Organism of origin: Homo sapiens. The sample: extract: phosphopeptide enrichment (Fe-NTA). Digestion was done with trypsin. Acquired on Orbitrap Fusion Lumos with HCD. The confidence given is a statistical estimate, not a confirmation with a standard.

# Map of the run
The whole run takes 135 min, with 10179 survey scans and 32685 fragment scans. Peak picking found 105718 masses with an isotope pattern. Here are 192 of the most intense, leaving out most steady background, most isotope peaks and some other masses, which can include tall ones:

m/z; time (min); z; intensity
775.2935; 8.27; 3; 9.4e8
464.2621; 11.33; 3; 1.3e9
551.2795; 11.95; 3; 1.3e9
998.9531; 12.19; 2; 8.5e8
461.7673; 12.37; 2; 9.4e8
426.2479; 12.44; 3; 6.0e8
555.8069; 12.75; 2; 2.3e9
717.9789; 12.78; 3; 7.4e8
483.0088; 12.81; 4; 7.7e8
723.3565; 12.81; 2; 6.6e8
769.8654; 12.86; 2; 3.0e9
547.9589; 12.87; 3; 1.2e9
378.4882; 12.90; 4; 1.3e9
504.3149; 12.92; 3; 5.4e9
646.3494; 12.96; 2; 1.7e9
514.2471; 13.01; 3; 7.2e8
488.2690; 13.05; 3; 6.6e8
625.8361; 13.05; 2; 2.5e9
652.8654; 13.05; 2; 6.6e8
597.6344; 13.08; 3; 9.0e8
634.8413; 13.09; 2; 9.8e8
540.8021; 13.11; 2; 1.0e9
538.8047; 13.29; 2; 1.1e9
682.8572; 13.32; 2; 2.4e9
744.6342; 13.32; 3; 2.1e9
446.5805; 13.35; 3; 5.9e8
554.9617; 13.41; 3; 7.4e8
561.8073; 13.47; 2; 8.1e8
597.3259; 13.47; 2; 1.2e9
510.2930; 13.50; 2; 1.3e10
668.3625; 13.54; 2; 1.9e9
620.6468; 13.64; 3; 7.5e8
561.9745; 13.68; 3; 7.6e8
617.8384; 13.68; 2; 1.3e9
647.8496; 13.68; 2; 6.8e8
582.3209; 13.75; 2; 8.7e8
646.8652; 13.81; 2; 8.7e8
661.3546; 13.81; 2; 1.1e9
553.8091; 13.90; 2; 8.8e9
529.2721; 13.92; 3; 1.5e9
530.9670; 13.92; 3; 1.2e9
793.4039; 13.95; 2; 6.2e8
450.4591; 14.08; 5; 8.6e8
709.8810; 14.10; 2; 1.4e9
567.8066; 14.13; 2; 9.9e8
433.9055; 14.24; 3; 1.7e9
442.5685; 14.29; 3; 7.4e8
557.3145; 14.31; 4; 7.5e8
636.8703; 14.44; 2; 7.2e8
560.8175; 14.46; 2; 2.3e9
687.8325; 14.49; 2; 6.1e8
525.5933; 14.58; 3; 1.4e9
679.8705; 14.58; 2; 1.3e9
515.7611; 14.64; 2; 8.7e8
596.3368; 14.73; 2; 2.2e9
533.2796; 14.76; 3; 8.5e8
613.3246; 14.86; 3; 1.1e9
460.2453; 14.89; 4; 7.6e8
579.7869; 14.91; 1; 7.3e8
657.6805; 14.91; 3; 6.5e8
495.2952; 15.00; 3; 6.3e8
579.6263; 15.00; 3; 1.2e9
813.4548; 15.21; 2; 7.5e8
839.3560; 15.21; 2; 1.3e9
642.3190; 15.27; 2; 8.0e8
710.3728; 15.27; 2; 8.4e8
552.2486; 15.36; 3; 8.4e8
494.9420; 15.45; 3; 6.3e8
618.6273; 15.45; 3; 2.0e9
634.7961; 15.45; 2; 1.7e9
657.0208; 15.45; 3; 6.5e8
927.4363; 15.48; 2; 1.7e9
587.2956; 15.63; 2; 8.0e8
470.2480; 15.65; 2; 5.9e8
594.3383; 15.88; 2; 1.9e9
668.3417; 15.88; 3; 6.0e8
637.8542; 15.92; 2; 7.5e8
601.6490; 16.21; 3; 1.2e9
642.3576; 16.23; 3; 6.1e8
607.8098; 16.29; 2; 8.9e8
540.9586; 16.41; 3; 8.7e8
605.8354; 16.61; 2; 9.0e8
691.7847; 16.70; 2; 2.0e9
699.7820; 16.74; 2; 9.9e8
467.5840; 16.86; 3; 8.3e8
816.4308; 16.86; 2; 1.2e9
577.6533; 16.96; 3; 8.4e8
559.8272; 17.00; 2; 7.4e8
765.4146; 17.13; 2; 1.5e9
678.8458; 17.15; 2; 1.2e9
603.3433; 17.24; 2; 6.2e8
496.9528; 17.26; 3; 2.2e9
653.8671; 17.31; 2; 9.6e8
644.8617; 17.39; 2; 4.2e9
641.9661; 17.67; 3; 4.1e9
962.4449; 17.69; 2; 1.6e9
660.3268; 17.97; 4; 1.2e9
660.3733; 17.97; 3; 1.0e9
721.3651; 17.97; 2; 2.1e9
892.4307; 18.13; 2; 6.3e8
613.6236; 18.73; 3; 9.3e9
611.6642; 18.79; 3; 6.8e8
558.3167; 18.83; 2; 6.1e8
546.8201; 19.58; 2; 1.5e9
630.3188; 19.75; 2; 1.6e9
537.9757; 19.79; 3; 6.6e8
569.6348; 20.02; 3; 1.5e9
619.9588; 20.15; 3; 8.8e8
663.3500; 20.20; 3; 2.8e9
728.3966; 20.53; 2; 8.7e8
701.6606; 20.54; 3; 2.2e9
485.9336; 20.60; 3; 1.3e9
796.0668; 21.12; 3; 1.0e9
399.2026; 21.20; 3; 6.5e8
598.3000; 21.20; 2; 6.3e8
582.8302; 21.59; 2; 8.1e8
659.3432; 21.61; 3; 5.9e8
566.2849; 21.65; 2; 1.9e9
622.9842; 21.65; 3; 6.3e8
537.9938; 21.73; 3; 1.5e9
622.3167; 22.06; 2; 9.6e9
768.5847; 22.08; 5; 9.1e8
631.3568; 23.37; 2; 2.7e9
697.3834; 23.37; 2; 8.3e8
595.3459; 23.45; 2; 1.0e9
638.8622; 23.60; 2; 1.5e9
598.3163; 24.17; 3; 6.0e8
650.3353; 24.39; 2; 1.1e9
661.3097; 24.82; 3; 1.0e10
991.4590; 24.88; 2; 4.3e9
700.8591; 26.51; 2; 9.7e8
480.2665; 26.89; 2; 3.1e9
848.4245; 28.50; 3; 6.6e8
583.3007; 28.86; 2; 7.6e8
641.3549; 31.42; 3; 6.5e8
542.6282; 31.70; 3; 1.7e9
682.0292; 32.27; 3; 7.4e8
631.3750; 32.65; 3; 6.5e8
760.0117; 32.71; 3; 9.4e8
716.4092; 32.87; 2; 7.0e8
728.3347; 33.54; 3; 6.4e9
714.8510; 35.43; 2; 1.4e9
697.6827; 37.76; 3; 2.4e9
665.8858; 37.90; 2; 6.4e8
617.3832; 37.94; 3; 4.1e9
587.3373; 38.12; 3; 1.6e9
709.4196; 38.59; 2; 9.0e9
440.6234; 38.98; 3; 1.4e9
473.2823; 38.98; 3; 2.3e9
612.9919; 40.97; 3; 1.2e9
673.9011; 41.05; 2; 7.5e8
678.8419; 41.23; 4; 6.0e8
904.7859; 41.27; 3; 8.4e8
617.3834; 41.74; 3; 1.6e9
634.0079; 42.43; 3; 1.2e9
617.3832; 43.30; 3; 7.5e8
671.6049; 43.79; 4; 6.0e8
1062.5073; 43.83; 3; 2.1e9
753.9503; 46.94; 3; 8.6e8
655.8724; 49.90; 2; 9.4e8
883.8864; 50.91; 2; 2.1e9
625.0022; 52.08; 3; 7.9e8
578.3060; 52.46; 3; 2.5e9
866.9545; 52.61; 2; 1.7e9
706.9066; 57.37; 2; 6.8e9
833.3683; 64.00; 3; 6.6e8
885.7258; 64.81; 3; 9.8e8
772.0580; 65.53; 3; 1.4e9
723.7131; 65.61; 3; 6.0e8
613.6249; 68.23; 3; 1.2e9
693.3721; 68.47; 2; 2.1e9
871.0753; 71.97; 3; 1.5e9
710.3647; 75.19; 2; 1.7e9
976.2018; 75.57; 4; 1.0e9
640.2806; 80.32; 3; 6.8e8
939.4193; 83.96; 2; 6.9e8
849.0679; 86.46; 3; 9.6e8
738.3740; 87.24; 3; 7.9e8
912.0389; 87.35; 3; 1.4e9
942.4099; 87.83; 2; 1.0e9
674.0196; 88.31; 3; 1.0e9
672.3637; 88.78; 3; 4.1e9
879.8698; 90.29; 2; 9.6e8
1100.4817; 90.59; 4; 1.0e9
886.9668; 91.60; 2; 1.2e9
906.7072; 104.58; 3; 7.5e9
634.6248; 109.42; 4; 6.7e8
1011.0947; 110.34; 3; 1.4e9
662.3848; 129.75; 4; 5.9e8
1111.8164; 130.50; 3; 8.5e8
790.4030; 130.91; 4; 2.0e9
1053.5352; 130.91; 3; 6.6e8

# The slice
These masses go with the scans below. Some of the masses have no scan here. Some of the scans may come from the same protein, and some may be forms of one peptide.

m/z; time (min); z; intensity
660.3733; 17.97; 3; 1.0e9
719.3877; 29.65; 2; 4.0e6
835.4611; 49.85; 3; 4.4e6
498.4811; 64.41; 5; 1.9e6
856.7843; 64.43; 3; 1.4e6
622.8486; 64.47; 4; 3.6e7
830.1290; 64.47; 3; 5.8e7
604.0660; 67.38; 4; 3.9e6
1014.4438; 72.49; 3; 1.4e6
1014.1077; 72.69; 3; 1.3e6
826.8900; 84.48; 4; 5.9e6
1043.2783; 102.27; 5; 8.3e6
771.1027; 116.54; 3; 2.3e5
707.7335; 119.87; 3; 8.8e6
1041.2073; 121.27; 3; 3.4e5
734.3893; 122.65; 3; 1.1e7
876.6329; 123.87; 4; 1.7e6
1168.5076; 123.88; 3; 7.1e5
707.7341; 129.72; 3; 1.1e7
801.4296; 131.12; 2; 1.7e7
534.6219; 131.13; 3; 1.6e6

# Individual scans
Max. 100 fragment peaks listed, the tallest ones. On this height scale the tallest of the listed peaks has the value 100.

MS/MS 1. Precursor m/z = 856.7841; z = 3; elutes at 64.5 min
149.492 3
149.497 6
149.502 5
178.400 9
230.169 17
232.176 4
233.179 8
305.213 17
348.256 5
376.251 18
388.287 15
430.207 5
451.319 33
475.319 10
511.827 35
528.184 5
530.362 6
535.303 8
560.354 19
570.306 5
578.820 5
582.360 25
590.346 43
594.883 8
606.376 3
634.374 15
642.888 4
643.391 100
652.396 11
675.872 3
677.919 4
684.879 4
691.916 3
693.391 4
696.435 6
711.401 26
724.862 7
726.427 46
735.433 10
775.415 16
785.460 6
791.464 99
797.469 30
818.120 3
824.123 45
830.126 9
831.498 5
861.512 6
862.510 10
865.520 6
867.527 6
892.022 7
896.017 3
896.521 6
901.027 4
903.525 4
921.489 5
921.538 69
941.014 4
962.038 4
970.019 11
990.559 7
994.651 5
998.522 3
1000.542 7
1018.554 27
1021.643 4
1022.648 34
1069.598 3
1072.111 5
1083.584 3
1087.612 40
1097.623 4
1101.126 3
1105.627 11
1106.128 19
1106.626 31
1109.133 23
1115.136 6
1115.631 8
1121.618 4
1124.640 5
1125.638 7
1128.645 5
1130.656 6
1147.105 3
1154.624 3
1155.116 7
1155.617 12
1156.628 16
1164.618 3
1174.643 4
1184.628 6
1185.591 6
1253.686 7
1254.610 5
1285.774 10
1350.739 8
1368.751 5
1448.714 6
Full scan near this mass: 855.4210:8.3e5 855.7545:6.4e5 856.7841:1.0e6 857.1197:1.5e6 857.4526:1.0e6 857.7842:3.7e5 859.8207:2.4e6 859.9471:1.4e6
Plausible peptides:
1) [TMTpro]-AVDK[TMTpro]PPS[Phospho]PS[Phospho]PIEMK[TMTpro], 99%
Annotation: b7-98^2+ 643.391, y5 921.538, p-98^3+ 824.123, b3 590.346, y7-98 1087.612, b4^2+ 511.827, b4 1022.648, y1 451.319, y3 711.401, y2 582.360, b5^2+ 560.354, b1 376.251, whole tag 305.213, b9-98^2+ 775.415, b2 475.319, b7-98 1285.774, y10-98^2+ 724.862, y6-98 990.559, y10-98 1448.714, int(K[TMTpro]P) 530.362, y7 1185.591, a4 994.651, y8-98 1254.610, a1 348.256, y5-18 903.525, y3-18 693.391, y11-98^2+ 941.014, y12-98^2+ 998.522, b8-98^2+ 691.916

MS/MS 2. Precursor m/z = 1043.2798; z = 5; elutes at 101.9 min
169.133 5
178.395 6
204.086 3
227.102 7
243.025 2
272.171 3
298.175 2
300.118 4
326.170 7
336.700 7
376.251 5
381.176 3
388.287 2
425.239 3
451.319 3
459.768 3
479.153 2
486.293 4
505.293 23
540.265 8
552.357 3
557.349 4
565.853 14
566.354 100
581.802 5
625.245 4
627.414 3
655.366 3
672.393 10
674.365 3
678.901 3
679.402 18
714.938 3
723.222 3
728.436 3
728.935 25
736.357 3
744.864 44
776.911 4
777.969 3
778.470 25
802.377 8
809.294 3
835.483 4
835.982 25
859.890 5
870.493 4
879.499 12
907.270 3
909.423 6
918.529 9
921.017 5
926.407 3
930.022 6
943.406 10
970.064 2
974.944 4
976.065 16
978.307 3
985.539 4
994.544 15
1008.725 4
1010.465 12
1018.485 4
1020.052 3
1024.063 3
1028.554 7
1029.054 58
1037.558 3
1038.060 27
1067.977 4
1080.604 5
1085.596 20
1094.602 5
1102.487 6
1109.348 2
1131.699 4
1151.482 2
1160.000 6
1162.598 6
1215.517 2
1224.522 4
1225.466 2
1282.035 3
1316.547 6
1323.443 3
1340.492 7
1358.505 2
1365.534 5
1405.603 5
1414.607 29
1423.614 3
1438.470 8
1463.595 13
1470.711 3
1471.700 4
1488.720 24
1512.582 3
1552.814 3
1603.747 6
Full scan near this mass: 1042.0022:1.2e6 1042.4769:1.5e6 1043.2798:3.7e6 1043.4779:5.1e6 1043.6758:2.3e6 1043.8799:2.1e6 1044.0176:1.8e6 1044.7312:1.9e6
Plausible peptides:
1) [TMTpro]-AEPPK[TMTpro]PEVVDSTESIPVS[Phospho]DEDS[Phospho]DAMVDDPNDEDFVPFRPR with an M+1 precursor, 95%
Annotation: b5^2+ 566.354, b14-18^2+ 1029.054, y12^2+ 744.864, b14^2+ 1038.060, b8^2+ 728.935, b10^2+ 835.982, b9^2+ 778.470, y12 1488.720, b2 505.293, b15-18^2+ 1085.596, b7^2+ 679.402, b13^2+ 994.544, y25-98^2+ 1463.595, y17^2+ 1010.465, b11^2+ 879.499, y5 672.393, y7 918.529, y13^2+ 802.377, int(PEVVD) 540.265, int(PEV) 326.170, y5^2+ 336.700, int(EP) 227.102, y9 1162.598, b12^2+ 930.022, y19-98^2+ 1102.487, y13 1603.747, y20-98^2+ 1160.000, y15^2+ 909.423, b12-18^2+ 921.017, b15^2+ 1094.602, y14^2+ 859.890, y9^2+ 581.802, y23-98^2+ 1365.534, b1 376.251, y25^3+ 1008.725, y16^2+ 974.944, y12-17 1471.700, b11-18^2+ 870.493, y18^2+ 1067.977, b13-18^2+ 985.539, b5 1131.699, b5-18^2+ 557.349, y21-98^2+ 1224.522, y7^2+ 459.768, y22-98^2+ 1282.035, y2 272.171, y12-17^2+ 736.357, y12-18 1470.711, y5-17 655.366, y25^2+ 1512.582, int(PVS[Phospho]DED) 723.222, int(PEVV) 425.239, int(PPK[TMTpro]) 627.414, int(SIP) 298.175, y19^2+ 1151.482, int(PVS[Phospho]D) 479.153

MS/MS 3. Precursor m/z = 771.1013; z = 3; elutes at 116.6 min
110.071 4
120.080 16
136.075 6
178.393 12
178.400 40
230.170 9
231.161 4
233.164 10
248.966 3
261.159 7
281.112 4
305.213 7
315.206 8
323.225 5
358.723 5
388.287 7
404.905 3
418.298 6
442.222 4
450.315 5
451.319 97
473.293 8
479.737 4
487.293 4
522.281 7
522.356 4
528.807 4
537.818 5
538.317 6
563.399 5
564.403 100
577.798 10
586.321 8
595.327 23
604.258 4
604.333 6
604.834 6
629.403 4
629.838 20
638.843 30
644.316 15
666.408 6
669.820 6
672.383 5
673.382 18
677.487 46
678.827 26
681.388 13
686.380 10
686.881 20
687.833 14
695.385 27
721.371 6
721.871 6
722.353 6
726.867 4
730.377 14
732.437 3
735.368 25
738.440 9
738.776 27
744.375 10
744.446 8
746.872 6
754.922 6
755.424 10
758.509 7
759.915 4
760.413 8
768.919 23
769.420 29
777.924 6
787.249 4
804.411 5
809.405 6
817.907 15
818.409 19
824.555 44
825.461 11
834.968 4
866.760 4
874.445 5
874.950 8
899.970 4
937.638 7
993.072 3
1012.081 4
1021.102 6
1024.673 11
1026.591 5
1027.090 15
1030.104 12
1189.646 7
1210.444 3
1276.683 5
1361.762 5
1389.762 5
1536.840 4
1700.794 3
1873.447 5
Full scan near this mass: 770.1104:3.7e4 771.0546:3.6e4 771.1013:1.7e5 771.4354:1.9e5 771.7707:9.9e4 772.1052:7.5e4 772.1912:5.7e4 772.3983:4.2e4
Plausible peptides:
1) [TMTpro]-RVS[Phospho]SSGLTDSLFILK[TMTpro], 90%
2) [TMTpro]-RVSS[Phospho]SGLTDSLFILK[TMTpro], 10%
Too few site-determining ions to place the modification firmly.
Annotation for the first candidate: y2 564.403, y1 451.319, y3 677.487, y4 824.555, b10-98^2+ 638.843, b12-98^2+ isotope 769.420, b11-98^2+ 695.385, b10-18^2+ 678.827, b11-18^2+ 735.368, b9-98^2+ 595.327, b12-98^2+ 768.919, b12^2+ isotope 818.409, F immonium 120.080, b12^2+ 817.907, b9^2+ 644.316, b10^2+ 687.833, b13-98^2+ 825.461, y6 1024.673, b8-18^2+ 577.798, int(LF-28) 233.164, b11^2+ 744.375, p-98^3+ 738.440, b13^2+ isotope 874.950, b3-98^2+ 315.206, whole tag 305.213, b9-98 1189.646, y5 937.638, int(LF) 261.159, b8-98^2+ isotope 538.317, b4-98^2+ 358.723, b8-98^2+ 537.818, b13^2+ 874.445, b11-98 1389.762, b10-98 1276.683, b12-98 1536.840, b5-18^2+ 442.222, b7-98^2+ 487.293, b1^2+ 231.161, b3-98 629.403, b6^2+ 479.737

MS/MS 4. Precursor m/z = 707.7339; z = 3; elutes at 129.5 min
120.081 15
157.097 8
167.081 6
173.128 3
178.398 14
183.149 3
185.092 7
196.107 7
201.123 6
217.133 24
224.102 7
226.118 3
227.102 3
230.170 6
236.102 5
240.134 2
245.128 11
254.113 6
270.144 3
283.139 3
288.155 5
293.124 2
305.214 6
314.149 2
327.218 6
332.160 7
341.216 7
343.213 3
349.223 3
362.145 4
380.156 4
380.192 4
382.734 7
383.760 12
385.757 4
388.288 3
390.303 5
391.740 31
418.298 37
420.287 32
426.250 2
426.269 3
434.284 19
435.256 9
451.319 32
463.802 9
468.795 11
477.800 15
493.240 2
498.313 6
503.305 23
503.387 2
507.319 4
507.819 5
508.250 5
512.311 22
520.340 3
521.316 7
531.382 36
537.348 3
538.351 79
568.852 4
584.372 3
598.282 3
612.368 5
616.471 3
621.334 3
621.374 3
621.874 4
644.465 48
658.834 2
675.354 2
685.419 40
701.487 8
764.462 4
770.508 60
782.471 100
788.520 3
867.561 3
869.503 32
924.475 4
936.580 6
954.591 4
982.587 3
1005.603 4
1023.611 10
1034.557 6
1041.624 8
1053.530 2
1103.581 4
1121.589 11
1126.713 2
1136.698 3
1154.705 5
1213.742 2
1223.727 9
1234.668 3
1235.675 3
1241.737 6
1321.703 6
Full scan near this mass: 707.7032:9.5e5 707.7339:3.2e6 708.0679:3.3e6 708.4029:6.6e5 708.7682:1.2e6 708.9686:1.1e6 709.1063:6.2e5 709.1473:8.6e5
Plausible peptides:
1) [TMTpro]-LLLGS[Phospho]PSSLSPFSK[TMTpro], 99%
Annotation: y4 782.471, y2 538.351, b5-98 770.508, b3 644.465, y3 685.419, b1 418.298, b2 531.382, y1 451.319, y5 869.503, y4^2+ 391.740, int(PF-28) 217.133, F immonium 120.081, int(PF) 245.128, b8-18 1121.589, y5^2+ 435.256, b4 701.487, int(PS-28) 157.097, b8-98 1041.624, y4-18^2+ 382.734, int(PS) 185.092, int(SPF) 332.160, b10-18 1321.703, b7-18 1034.557, whole tag 305.214, int(SL) 201.123, int(PS-18) 167.081, b10-98 1241.737, int(SSL) 288.155, a1 390.303, b9-98 1154.705, b7-98 954.591, y4-18 764.462, y6 982.587, int(SSL-18) 270.144, b9-18 isotope 1235.675, a3 616.471, int(SL-28) 173.128, b9-18 1234.668, b6-98 867.561, y3^2+ 343.213, y2-18 520.340, int(SPF-18) 314.149, y5-18^2+ 426.250, a2 503.387

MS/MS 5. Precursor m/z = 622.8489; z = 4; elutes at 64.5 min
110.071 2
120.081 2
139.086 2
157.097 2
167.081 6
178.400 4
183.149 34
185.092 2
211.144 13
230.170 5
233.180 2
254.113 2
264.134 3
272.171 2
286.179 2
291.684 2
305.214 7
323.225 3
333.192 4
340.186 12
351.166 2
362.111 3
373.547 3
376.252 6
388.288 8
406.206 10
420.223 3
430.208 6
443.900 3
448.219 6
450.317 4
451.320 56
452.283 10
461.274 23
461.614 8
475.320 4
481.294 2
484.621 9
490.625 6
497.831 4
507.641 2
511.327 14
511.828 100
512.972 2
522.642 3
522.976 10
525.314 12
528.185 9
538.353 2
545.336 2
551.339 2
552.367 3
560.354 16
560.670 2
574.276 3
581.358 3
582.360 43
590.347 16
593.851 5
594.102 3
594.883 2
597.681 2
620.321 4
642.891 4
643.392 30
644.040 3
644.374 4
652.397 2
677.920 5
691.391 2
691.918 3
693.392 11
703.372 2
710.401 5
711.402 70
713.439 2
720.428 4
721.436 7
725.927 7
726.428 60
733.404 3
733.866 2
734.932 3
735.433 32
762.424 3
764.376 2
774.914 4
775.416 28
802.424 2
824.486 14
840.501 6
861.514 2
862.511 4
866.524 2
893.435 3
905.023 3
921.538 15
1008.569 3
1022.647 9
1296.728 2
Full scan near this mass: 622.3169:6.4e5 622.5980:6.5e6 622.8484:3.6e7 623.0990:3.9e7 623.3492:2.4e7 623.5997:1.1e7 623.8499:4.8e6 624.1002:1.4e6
Relative to scan 1, the neutral mass is about 79.96 Da lighter. Shared peaks include scan 1's b3, b4, b4^2+, b5^2+, y1, y2, y3 and y5.
Plausible peptides:
1) [TMTpro]-AVDK[TMTpro]PPS[Phospho]PSPIEMK[TMTpro], 98%
Annotation: b4^2+ 511.828, y3 711.402, y1 451.320, y2 582.360, int(PI-28) 183.149, b9-98^2+ 735.433, b7-98^2+ 643.392, b9-18^2+ 775.416, y5^2+ 461.274, b3 590.347, b5^2+ 560.354, y5 921.538, y4 824.486, int(PI) 211.144, int(PIE) 340.186, y3-18 693.392, b4 1022.647, whole tag 305.214, int(PS-18) 167.081, b11-98^2+ 840.501, b1 376.252, b2 475.320, b8-98^2+ 691.918, b12-98^2+ 905.023, int(PPS[Phospho]) 362.111, y6 1008.569, y10^2+ 733.866, y2^2+ 291.684, int(PS) 185.092, int(PS-28) 157.097

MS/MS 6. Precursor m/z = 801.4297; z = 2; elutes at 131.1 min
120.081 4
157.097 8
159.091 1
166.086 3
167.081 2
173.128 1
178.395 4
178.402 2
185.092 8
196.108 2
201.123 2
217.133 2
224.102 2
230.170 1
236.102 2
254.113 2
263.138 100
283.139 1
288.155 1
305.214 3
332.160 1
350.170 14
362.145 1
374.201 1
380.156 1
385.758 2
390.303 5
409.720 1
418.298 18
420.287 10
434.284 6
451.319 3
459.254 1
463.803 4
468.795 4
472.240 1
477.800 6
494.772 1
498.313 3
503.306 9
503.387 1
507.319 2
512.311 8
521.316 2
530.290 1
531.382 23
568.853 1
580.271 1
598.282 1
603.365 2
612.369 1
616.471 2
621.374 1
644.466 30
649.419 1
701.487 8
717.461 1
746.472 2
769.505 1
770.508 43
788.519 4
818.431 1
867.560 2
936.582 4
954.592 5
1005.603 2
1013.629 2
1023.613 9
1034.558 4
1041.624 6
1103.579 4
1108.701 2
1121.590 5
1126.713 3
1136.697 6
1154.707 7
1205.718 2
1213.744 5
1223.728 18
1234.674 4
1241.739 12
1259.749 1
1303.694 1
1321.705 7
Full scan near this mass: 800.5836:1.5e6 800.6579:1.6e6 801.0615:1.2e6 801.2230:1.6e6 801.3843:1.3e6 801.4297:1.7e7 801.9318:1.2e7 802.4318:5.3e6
Against scan 4, the neutral mass is about 519.34 Da lighter. Recurring here: scan 4's b1, b2, b3 and b4. Shifted by that mass: scan 4's y3 to 166.086 (y1 here), y4 to 263.138 (y2 here), y5 to 350.170 (y3 here).
Plausible peptides:
1) [TMTpro]-LLLGS[Phospho]PSSLSPF, 98%
Annotation: y2 263.138, b5-98 770.508, b3 644.466, b2 531.382, b1 418.298, y3 350.170, b10-98 1241.739, int(PS) 185.092, int(PS-28) 157.097, b4 701.487, b10-18 1321.705, b9-98 1154.707, b8-98 1041.624, b8-18 1121.590, b7-98 954.592, a1 390.303, F immonium 120.081, b7-18 1034.558, b9-18 1234.674, y1 166.086, whole tag 305.214, int(SL) 201.123, b6-98 867.560, int(PS-18) 167.081, a3 616.471, int(SSL) 288.155, y3-18 332.160, a2 503.387, int(PSSLS) 472.240, int(SL-28) 173.128

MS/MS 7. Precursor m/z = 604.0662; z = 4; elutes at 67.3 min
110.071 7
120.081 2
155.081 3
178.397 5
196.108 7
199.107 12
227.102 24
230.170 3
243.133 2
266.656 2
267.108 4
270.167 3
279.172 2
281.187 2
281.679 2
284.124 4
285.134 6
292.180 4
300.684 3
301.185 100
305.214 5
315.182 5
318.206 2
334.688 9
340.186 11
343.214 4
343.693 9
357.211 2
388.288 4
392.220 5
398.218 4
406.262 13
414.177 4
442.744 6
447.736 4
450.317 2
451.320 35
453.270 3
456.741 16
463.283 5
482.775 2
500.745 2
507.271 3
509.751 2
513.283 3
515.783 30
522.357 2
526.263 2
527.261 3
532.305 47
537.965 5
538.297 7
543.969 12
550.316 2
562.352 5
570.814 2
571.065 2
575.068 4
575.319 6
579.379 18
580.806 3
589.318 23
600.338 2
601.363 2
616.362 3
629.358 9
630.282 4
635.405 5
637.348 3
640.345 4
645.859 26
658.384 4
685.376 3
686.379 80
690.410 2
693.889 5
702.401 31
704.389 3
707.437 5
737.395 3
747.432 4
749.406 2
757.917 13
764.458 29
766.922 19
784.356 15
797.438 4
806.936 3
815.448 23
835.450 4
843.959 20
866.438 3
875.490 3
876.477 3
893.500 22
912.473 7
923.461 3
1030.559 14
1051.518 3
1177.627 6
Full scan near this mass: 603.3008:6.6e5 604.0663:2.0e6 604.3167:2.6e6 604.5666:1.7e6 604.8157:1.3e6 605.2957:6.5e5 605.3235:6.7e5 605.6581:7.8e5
Plausible peptides:
1) [TMTpro]-TGS[Phospho]PGPELLFHEGQQK[TMTpro], 99%
Annotation: b5-98 686.379, b3-98 532.305, y1 451.320, y9^2+ 702.401, y6^2+ 515.783, y4 764.458, y8^2+ 645.859, int(PE) 227.102, y7^2+ 589.318, y11^2+ 815.448, y5 893.500, y12^2+ 843.959, y10^2+ 766.922, y2 579.379, b5 784.356, y6 1030.559, y10-18^2+ 757.917, b1 406.262, y11^3+ 543.969, int(PE-28) 199.107, int(PEL) 340.186, b4-98 629.358, H immonium 110.071, b7-98 912.473, y7 1177.627, int(FH) 285.134, whole tag 305.214, b2 463.283, y2-17 562.352, y9-17^2+ 693.889, y3 707.437, int(LFH) 398.218, b3 630.282, y4-17 747.432, y12-17^2+ 835.450, int(HE) 267.108, int(FHE) 414.177, int(GPE) 284.124, int(PELLFH) 737.395, y8-17^2+ 637.348, y6-17^2+ 507.271, int(PELL) 453.270, int(LFHE) 527.261, y11-17^2+ 806.936, y7-17^2+ 580.806, int(PG) 155.081, y5-18 875.490, y5-17 876.477, y2-17^2+ 281.679, int(EL) 243.133, y3-17 690.410, int(PELLF) 600.338, F immonium 120.081

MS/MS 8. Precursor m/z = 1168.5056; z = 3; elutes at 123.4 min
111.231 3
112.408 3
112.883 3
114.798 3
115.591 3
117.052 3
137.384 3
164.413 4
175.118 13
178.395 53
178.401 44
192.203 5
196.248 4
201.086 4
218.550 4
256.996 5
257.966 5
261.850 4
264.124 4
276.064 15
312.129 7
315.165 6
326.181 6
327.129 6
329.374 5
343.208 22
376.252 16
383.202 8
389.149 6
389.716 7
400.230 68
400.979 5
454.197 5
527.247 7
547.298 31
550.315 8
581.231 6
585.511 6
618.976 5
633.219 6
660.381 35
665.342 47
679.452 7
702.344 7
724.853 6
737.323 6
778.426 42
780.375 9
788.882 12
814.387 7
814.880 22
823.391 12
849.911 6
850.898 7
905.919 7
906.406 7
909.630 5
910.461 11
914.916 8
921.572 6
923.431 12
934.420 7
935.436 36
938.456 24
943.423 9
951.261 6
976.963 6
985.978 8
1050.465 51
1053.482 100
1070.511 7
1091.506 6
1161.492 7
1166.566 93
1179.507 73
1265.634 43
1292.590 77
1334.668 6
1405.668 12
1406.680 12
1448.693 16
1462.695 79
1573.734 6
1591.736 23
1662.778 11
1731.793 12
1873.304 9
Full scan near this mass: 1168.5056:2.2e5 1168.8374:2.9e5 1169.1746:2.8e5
Plausible peptides:
1) [TMTpro]-ASSDLC[Carbamidomethyl]DLVS[Phospho]NQS[Phospho]AEGLLEDC[Carbamidomethyl]DLFGPAR, 99%
Annotation: b7 1053.482, b8 1166.566, y13 1462.695, y11 1292.590, y10 1179.507, y4 400.230, y9 1050.465, b4 665.342, b9 1265.634, b5 778.426, y8 935.436, y6 660.381, y5 547.298, b6 938.456, y14 1591.736, y3 343.208, b11-98 1448.693, b1 376.252, int(C[Carbamidomethyl]D) 276.064, y1 175.118, y16-98 1731.793, y12 isotope 1406.680, y12 1405.668, y15 1662.778, a6 910.461, b3 550.315, y4-17 383.202, y10-18 1161.492, int(DLC[Carbamidomethyl]) 389.149, y14-18 1573.734, y3-17 326.181, int(AE) 201.086

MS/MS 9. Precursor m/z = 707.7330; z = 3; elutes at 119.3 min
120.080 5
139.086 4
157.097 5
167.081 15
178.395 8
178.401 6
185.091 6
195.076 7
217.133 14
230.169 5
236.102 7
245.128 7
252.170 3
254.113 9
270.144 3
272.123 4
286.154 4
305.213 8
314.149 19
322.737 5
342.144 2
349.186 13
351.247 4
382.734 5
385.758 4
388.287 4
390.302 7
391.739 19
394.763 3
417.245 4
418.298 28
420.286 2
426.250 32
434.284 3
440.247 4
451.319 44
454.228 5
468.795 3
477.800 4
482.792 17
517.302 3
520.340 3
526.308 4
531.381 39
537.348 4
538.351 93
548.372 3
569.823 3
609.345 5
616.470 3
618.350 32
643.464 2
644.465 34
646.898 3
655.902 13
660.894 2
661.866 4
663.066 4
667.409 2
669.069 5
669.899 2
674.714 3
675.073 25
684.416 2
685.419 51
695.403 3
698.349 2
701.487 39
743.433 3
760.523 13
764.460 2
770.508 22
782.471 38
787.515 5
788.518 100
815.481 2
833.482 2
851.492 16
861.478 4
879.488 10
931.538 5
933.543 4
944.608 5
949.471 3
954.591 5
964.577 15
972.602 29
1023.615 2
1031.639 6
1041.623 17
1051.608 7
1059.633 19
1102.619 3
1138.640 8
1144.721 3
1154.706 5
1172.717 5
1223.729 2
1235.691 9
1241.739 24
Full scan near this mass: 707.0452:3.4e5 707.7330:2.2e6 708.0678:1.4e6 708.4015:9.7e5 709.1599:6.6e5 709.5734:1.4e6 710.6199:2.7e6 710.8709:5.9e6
Same precursor as scan 4, but 10 min earlier. A modification may sit on another residue here, which would move the fragments between the two sites. The peaks in common include that scan's b2, b3, b4, y1, y2, y3, y4 and y4^2+.
Plausible peptides:
1) [TMTpro]-LLLGSPSSLS[Phospho]PFSK[TMTpro], 99%
Annotation: b5 788.518, y2 538.351, y3 685.419, y1 451.319, b4 701.487, b2 531.381, y4 782.471, b3 644.465, y9-98^2+ 618.350, y5-98^2+ 426.250, b7 972.602, b1 418.298, p-98^3+ 675.073, b10-98 1241.739, b5-18 770.508, b8 1059.633, y4^2+ 391.739, y6-98^2+ 482.792, b8-18 1041.623, y5-98 851.492, y6-98 964.577, int(SP-18) 167.081, int(PF-28) 217.133, a5 760.523, y9-98 1235.691, int(SPS-18) 254.113, whole tag 305.213, y8-98 1138.640, a1 390.302, y7-98 1051.608, int(PF) 245.128, a8 1031.639, int(SP) 185.091, b9 1172.717, int(SP-28) 157.097, b7-18 954.591, y4-18^2+ 382.734, b9-18 1154.706, F immonium 120.080, a7 944.608, y7-98^2+ 526.308, int(SPS) 272.123, y10-98^2+ 661.866, y2-18 520.340, y8-98^2+ 569.823, a3 616.470, y5 949.471, a9 1144.721, y3-18 667.409, y4-18 764.460

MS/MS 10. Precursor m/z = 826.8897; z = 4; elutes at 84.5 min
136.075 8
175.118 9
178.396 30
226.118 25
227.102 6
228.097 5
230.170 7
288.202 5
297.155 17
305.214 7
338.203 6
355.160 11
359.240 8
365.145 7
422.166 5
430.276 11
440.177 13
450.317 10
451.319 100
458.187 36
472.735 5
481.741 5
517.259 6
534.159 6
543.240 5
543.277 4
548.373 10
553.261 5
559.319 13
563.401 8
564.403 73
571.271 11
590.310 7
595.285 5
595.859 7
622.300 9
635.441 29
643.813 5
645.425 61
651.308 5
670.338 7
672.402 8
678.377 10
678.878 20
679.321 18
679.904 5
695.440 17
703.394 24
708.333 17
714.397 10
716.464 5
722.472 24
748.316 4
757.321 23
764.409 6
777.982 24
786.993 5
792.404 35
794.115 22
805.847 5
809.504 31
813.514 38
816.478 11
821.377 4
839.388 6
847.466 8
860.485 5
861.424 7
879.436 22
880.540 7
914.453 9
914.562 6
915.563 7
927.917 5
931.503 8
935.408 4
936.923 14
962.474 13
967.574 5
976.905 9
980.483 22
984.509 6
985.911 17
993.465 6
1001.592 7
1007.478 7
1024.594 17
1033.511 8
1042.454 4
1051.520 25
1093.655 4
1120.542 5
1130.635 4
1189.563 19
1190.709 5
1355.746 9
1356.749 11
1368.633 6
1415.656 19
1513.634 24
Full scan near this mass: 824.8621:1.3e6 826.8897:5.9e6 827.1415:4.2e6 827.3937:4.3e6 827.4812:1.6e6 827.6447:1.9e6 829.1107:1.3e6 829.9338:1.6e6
Plausible peptides:
1) [TMTpro]-SDDGLSTAS[Phospho]S[Phospho]PEPGTSDLVGSASSALK[TMTpro], 90%
2) [TMTpro]-SDDGLST[Phospho]ASS[Phospho]PEPGTSDLVGSASSALK[TMTpro], 5%
Too few site-determining ions to place the modification firmly.
Annotation for the first candidate: y1 451.319, y2 564.403, int(PGTSD) 458.187, b5 792.404, y5 809.504, y3 635.441, b8 1051.520, y4 722.472, b12-98 1513.634, b6 879.436, b7 980.483, b4 679.321, y8 1024.594, b7-18 962.474, int(PGTSDL) 571.271, b3 622.300, b8-18 1033.511, y15^2+ 847.466, whole tag 305.214, y6 880.540, b6-18 861.424, a5 764.409, b9-98 1120.542, y7 967.574

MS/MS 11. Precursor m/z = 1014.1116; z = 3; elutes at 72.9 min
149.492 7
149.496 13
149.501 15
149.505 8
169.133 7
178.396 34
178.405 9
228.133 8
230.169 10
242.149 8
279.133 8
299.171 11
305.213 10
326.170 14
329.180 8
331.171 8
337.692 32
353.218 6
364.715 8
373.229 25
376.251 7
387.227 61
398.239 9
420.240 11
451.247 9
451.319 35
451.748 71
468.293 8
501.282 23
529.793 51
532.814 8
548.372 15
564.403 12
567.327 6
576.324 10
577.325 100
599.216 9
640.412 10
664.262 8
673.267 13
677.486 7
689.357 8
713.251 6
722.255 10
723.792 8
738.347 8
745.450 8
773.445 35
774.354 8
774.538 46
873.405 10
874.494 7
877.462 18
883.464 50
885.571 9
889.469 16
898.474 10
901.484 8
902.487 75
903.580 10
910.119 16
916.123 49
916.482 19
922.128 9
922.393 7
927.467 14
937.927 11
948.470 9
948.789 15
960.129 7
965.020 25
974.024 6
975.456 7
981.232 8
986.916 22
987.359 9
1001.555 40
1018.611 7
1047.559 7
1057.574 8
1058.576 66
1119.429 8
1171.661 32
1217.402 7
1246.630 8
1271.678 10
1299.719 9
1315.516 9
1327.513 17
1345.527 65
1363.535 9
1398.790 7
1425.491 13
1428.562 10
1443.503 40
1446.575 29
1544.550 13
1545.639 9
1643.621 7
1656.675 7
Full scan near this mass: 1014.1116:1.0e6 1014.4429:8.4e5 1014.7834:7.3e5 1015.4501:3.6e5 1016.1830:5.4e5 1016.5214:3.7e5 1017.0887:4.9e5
Plausible peptides:
1) [TMTpro]-ASNPVEVGIQVTPEDDDC[Carbamidomethyl]LS[Phospho]TS[Phospho]SR, 30%
2) [TMTpro]-ASNPVEVGIQVTPEDDDC[Carbamidomethyl]LS[Phospho]TSS[Phospho]R, 30%
3) [TMTpro]-ASNPVEVGIQVTPEDDDC[Carbamidomethyl]LST[Phospho]S[Phospho]SR, 15%
4) [TMTpro]-ASNPVEVGIQVTPEDDDC[Carbamidomethyl]LST[Phospho]SS[Phospho]R, 15%
Too few site-determining ions to place the modification firmly.
Annotation for the first candidate: b3 577.325, b6 902.487, b8 1058.576, b7 1001.555, y12-98 1443.503, b5 773.445, b9 1171.661, int(PVE) 326.170, y13-98 1544.550, int(GIQ) 299.171, whole tag 305.213, y12-98^2+ 722.255, b10 1299.719, y5-98 599.216, y8-98 987.359, int(VGIQ) 398.239, int(QVT) 329.180, a5 745.450, y3-98 331.171, a6 874.494, b11 1398.790, b1 376.251, y14-98 1643.621, y10-98 1217.402

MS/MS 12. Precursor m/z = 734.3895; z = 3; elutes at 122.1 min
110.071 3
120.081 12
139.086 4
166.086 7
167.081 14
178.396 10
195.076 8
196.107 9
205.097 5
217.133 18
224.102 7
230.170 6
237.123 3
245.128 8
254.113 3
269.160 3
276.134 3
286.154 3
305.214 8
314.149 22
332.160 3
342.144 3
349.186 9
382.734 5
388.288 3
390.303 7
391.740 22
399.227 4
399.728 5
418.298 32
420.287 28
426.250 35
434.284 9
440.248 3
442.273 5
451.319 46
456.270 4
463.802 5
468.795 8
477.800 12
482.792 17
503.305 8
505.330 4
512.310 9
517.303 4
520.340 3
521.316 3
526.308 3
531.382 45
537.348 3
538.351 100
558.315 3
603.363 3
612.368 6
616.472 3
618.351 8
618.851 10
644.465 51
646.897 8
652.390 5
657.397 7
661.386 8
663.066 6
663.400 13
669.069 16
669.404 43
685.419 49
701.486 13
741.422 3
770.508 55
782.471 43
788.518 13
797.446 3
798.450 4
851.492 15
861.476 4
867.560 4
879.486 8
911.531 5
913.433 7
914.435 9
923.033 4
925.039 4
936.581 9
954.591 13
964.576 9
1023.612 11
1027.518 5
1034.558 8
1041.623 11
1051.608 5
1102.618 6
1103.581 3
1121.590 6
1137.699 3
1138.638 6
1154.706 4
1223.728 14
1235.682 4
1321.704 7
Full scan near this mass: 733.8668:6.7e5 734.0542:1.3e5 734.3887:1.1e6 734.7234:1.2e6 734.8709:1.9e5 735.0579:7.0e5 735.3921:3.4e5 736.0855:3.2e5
Against scan 4, this peptide measures about 79.97 Da heavier. The peaks in common include scan 4's b2, b3, b4, y1, y2, y3, y4 and y4^2+.
Plausible peptides:
1) [TMTpro]-LLLGS[Phospho]PSSLS[Phospho]PFSK[TMTpro], 99%
Annotation: y2 538.351, b5-98 770.508, b3 644.465, y3 685.419, y1 451.319, b2 531.382, y4 782.471, y5-98^2+ 426.250, b1 418.298, y4^2+ 391.740, int(PFS-18) 314.149, int(PF-28) 217.133, y6-98^2+ 482.792, y5-98 851.492, b4 701.486, b7-98 954.591, F immonium 120.081, b8-98 1041.623, y9-98^2+ isotope 618.851, y6-98 964.576, y9-98^2+ 618.351, int(PF) 245.128, b7-18 1034.558, whole tag 305.214, a1 390.303, b10-98 1321.704, y8-98 1138.638, b8-18 1121.590, y4-18^2+ 382.734, y7-98 1051.608, b6-98 867.560, b9-98 1154.706, y7-98^2+ 526.308, y2-18 520.340, a3 616.472, int(PFS) 332.160

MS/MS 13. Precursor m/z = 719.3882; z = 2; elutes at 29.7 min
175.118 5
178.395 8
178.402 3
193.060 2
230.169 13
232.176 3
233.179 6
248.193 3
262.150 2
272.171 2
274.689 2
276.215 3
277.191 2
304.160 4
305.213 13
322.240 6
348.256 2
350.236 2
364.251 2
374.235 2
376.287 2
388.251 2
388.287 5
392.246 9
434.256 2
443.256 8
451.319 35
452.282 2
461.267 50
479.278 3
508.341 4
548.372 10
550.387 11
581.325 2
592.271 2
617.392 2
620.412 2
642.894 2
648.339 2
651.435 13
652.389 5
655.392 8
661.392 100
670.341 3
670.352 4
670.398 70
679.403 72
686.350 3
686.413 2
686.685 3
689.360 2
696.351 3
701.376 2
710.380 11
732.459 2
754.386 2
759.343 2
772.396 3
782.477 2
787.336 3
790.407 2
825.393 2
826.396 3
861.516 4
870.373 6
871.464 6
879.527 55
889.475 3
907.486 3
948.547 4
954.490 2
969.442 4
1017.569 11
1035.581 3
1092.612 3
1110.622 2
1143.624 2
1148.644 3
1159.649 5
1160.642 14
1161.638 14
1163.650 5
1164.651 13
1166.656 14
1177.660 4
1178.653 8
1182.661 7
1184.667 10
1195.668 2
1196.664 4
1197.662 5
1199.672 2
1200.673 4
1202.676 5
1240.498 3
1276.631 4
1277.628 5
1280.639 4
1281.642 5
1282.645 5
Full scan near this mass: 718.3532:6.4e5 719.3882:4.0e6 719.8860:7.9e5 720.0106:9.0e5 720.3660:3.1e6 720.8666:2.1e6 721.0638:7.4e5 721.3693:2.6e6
Plausible peptides:
1) [TMTpro]-SS[Phospho]PMTVK[TMTpro], 99%
Annotation: p-98^2+ 670.398, y5 879.527, b2-98 461.267, y1 451.319, y3 651.435, whole tag 305.213, p-18^2+ 710.380, y2 550.387, b1 392.246, b5-18 870.373, y6-98 948.547, y5-18 861.516, b6-18 969.442, b6-98 889.475, b4 787.336, b5-98 790.407, b4-98 689.360, y4 782.477, a4 759.343, a1 364.251

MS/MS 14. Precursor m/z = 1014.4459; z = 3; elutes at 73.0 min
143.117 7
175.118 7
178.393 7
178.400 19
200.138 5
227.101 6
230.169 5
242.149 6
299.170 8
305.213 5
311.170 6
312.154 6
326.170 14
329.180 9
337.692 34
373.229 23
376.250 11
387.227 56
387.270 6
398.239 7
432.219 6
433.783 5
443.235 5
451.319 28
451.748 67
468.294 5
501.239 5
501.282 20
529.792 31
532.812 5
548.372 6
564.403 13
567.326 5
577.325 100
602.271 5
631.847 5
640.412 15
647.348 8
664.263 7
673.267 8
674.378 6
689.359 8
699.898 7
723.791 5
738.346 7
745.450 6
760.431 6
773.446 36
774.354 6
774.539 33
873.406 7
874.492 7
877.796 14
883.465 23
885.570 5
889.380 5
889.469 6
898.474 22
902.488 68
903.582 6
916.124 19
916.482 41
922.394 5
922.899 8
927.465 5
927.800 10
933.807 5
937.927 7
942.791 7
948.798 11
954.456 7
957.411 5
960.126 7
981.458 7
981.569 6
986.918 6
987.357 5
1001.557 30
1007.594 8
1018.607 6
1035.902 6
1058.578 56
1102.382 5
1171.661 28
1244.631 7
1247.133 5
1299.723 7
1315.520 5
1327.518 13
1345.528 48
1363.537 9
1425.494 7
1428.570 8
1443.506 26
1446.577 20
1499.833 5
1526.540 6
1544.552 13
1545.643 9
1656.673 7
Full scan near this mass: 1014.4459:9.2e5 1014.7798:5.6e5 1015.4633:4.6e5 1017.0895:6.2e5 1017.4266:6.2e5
Plausible peptides:
1) [TMTpro]-ASNPVEVGIQVTPEDDDC[Carbamidomethyl]LS[Phospho]TS[Phospho]SR with an M+1 precursor, 30%
2) [TMTpro]-ASNPVEVGIQVTPEDDDC[Carbamidomethyl]LS[Phospho]T[Phospho]SSR with an M+1 precursor, 30%
3) [TMTpro]-ASNPVEVGIQVTPEDDDC[Carbamidomethyl]LS[Phospho]TSS[Phospho]R with an M+1 precursor, 30%
Too few site-determining ions to place the modification firmly.
Annotation for the first candidate: b3 577.325, b6 902.488, b8 1058.578, b5 773.446, b7 1001.557, b9 1171.661, y12-98 1443.506, int(PVE) 326.170, y13-98 1544.552, b1 376.250, int(QVT) 329.180, int(GIQ) 299.170, int(VGIQ) 398.239, b10 1299.723, y1 175.118, a6 874.492, p-98^3+ 981.458, b4 674.378, y4-98 432.219, int(NPV) 311.170, a5 745.450, y9-98 1102.382, y8-98 987.357, b12 1499.833, whole tag 305.213

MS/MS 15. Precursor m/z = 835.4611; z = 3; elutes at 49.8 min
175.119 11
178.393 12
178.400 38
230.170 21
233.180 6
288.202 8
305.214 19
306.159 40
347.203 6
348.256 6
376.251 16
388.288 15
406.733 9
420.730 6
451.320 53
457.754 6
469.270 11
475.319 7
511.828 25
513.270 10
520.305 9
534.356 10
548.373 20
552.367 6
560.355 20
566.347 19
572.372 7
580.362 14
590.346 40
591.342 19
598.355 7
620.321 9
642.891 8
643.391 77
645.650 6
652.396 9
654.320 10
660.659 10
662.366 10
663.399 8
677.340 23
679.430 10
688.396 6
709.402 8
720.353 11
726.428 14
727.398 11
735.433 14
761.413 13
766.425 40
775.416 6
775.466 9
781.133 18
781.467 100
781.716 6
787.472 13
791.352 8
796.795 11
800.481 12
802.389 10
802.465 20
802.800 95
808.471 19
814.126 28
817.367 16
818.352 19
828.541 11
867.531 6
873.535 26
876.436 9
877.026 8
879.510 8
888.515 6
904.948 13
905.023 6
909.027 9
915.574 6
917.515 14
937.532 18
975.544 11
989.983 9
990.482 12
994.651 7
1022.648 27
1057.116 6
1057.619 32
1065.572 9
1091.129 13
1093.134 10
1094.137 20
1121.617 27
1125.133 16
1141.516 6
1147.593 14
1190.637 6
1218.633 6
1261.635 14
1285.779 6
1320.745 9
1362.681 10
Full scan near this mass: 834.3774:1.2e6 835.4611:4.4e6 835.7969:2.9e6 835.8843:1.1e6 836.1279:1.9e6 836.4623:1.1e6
Relative to scan 5, this peptide measures about 15.99 Da heavier. The peaks in common include scan 5's b1, b2, b3, b4, b4^2+, b5^2+ and y1. Moved by the same mass, divided by the ion's charge: scan 5's y2 to 598.355, y3 to 727.398, y5 to 937.532, y5^2+ to 469.270.
Plausible peptides:
1) [TMTpro]-AVDK[TMTpro]PPS[Phospho]PSPIEM[Oxidation]K[TMTpro], 95%
Annotation: p-98^3+ 802.800, b7-98^2+ 643.391, y1 451.320, b3 590.346, y7-64 1057.619, p-64^3+ 814.126, b4 1022.648, y7 1121.617, y5-64 873.535, b4^2+ 511.828, b5^2+ 560.355, whole tag 305.214, y5 937.532, b1 376.251, b9-98^2+ 735.433, y5^2+ 469.270, y3 727.398, y2-64 534.356, y11-98^2+ 909.027, y3-64 663.399, b2 475.319, y2 598.355, a4 994.651, b12-98^2+ 905.023, b7-98 1285.779, y8-98 1190.637, a1 348.256, b9-18^2+ 775.416

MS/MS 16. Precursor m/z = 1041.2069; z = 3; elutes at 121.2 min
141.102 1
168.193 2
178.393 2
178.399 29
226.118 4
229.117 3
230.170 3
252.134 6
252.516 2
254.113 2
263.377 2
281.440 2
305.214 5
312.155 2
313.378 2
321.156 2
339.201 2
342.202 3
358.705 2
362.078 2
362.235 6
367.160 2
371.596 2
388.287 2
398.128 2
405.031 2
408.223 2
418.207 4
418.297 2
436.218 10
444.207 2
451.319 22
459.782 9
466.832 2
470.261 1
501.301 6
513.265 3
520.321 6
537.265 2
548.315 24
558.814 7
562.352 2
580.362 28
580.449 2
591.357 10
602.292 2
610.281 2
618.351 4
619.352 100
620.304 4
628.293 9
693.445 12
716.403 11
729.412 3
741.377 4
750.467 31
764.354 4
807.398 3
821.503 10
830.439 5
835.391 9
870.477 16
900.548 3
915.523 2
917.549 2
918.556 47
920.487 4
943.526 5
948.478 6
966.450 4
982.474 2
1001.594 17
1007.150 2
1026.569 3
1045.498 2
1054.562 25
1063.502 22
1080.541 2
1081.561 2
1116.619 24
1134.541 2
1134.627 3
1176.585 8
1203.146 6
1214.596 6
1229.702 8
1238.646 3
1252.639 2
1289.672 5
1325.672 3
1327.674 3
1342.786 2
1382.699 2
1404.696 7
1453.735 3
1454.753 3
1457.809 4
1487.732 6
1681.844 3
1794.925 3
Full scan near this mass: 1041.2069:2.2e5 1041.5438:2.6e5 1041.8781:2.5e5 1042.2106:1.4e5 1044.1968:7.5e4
Plausible peptides:
1) [TMTpro]-GWAPPGPSPSSGALDLLDT[Phospho]PAGLEK[TMTpro], 99%
Annotation: b3 619.352, y6 918.556, y4 750.467, y2 580.362, b8 1054.562, y8-98 1116.619, b2 548.315, y1 451.319, y7-98 1001.594, b6 870.477, y3 693.445, b4 716.403, y5 821.503, int(PPGPS) 436.218, a3 591.357, y6^2+ 459.782, y9-98 1229.702, y8-98^2+ 558.814, y22-98^2+ 1203.146, y8 1214.596, y7-98^2+ 501.301, a2 520.321, int(PPG) 252.134, b1 362.235, whole tag 305.214, y11-98 1457.809, int(PAG) 226.118, y6-18 900.548, int(LD) 229.117, y9 1327.674, int(PSSGAL) 513.265, b10 1238.646, a8 1026.569, b11 1325.672, y11-98^2+ 729.412, b15 1681.844, b16 1794.925, b13 1453.735, int(LDL) 342.202, y10-98 1342.786, int(PAGL) 339.201, b12 1382.699, y7-18 1081.561, y2-18 562.352

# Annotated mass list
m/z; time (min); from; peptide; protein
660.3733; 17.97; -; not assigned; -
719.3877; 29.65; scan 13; [TMTpro]-SS[Phospho]PMTVK[TMTpro]; BCL11A
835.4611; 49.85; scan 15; [TMTpro]-AVDK[TMTpro]PPS[Phospho]PSPIEM[Oxidation]K[TMTpro]; BCL11A
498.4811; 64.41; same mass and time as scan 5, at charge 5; [TMTpro]-AVDK[TMTpro]PPS[Phospho]PSPIEMK[TMTpro]; BCL11A
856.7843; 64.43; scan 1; [TMTpro]-AVDK[TMTpro]PPS[Phospho]PS[Phospho]PIEMK[TMTpro]; BCL11A
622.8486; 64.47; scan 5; [TMTpro]-AVDK[TMTpro]PPS[Phospho]PSPIEMK[TMTpro]; BCL11A
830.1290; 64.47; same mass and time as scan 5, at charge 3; [TMTpro]-AVDK[TMTpro]PPS[Phospho]PSPIEMK[TMTpro]; BCL11A
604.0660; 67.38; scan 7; [TMTpro]-TGS[Phospho]PGPELLFHEGQQK[TMTpro]; ZMYM3
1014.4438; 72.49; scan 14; [TMTpro]-ASNPVEVGIQVTPEDDDC[Carbamidomethyl]LS[Phospho]TS[Phospho]SR with an M+1 precursor (site uncertain); BCL11A
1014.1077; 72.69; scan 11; [TMTpro]-ASNPVEVGIQVTPEDDDC[Carbamidomethyl]LS[Phospho]TS[Phospho]SR (site uncertain); BCL11A
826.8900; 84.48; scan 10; [TMTpro]-SDDGLSTAS[Phospho]S[Phospho]PEPGTSDLVGSASSALK[TMTpro] (site uncertain); BCL11A
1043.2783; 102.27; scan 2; [TMTpro]-AEPPK[TMTpro]PEVVDSTESIPVS[Phospho]DEDS[Phospho]DAMVDDPNDEDFVPFRPR with an M+1 precursor; ZMYM3
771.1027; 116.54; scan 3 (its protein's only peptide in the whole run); [TMTpro]-RVS[Phospho]SSGLTDSLFILK[TMTpro] (site uncertain); DENND1B (rests on one peptide)
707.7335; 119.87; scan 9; [TMTpro]-LLLGSPSSLS[Phospho]PFSK[TMTpro]; BCL11A
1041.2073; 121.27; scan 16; [TMTpro]-GWAPPGPSPSSGALDLLDT[Phospho]PAGLEK[TMTpro]; ZMYM3
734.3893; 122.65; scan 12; [TMTpro]-LLLGS[Phospho]PSSLS[Phospho]PFSK[TMTpro]; BCL11A
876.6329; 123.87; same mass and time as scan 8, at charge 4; [TMTpro]-ASSDLC[Carbamidomethyl]DLVS[Phospho]NQS[Phospho]AEGLLEDC[Carbamidomethyl]DLFGPAR; ZMYM3
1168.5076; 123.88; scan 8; [TMTpro]-ASSDLC[Carbamidomethyl]DLVS[Phospho]NQS[Phospho]AEGLLEDC[Carbamidomethyl]DLFGPAR; ZMYM3
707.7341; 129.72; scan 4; [TMTpro]-LLLGS[Phospho]PSSLSPFSK[TMTpro]; BCL11A
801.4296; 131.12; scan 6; [TMTpro]-LLLGS[Phospho]PSSLSPF; BCL11A
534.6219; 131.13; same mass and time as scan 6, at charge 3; [TMTpro]-LLLGS[Phospho]PSSLSPF; BCL11A

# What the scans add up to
- Scans 1, 4, 5, 6, 9, 10, 11, 12, 13, 14 and 15: 6 peptides of BCL11 transcription factor A (BCL11A, Q9H165). These scans cover residues 80-93, 95-118, 431-464 and 621-634 of its 835 residues.
- Scans 2, 7, 8 and 16: 4 peptides of Zinc finger MYM-type protein 3 (ZMYM3, Q14202). These scans cover residues 44-68, 246-285, 462-477 and 948-975 of its 1370 residues.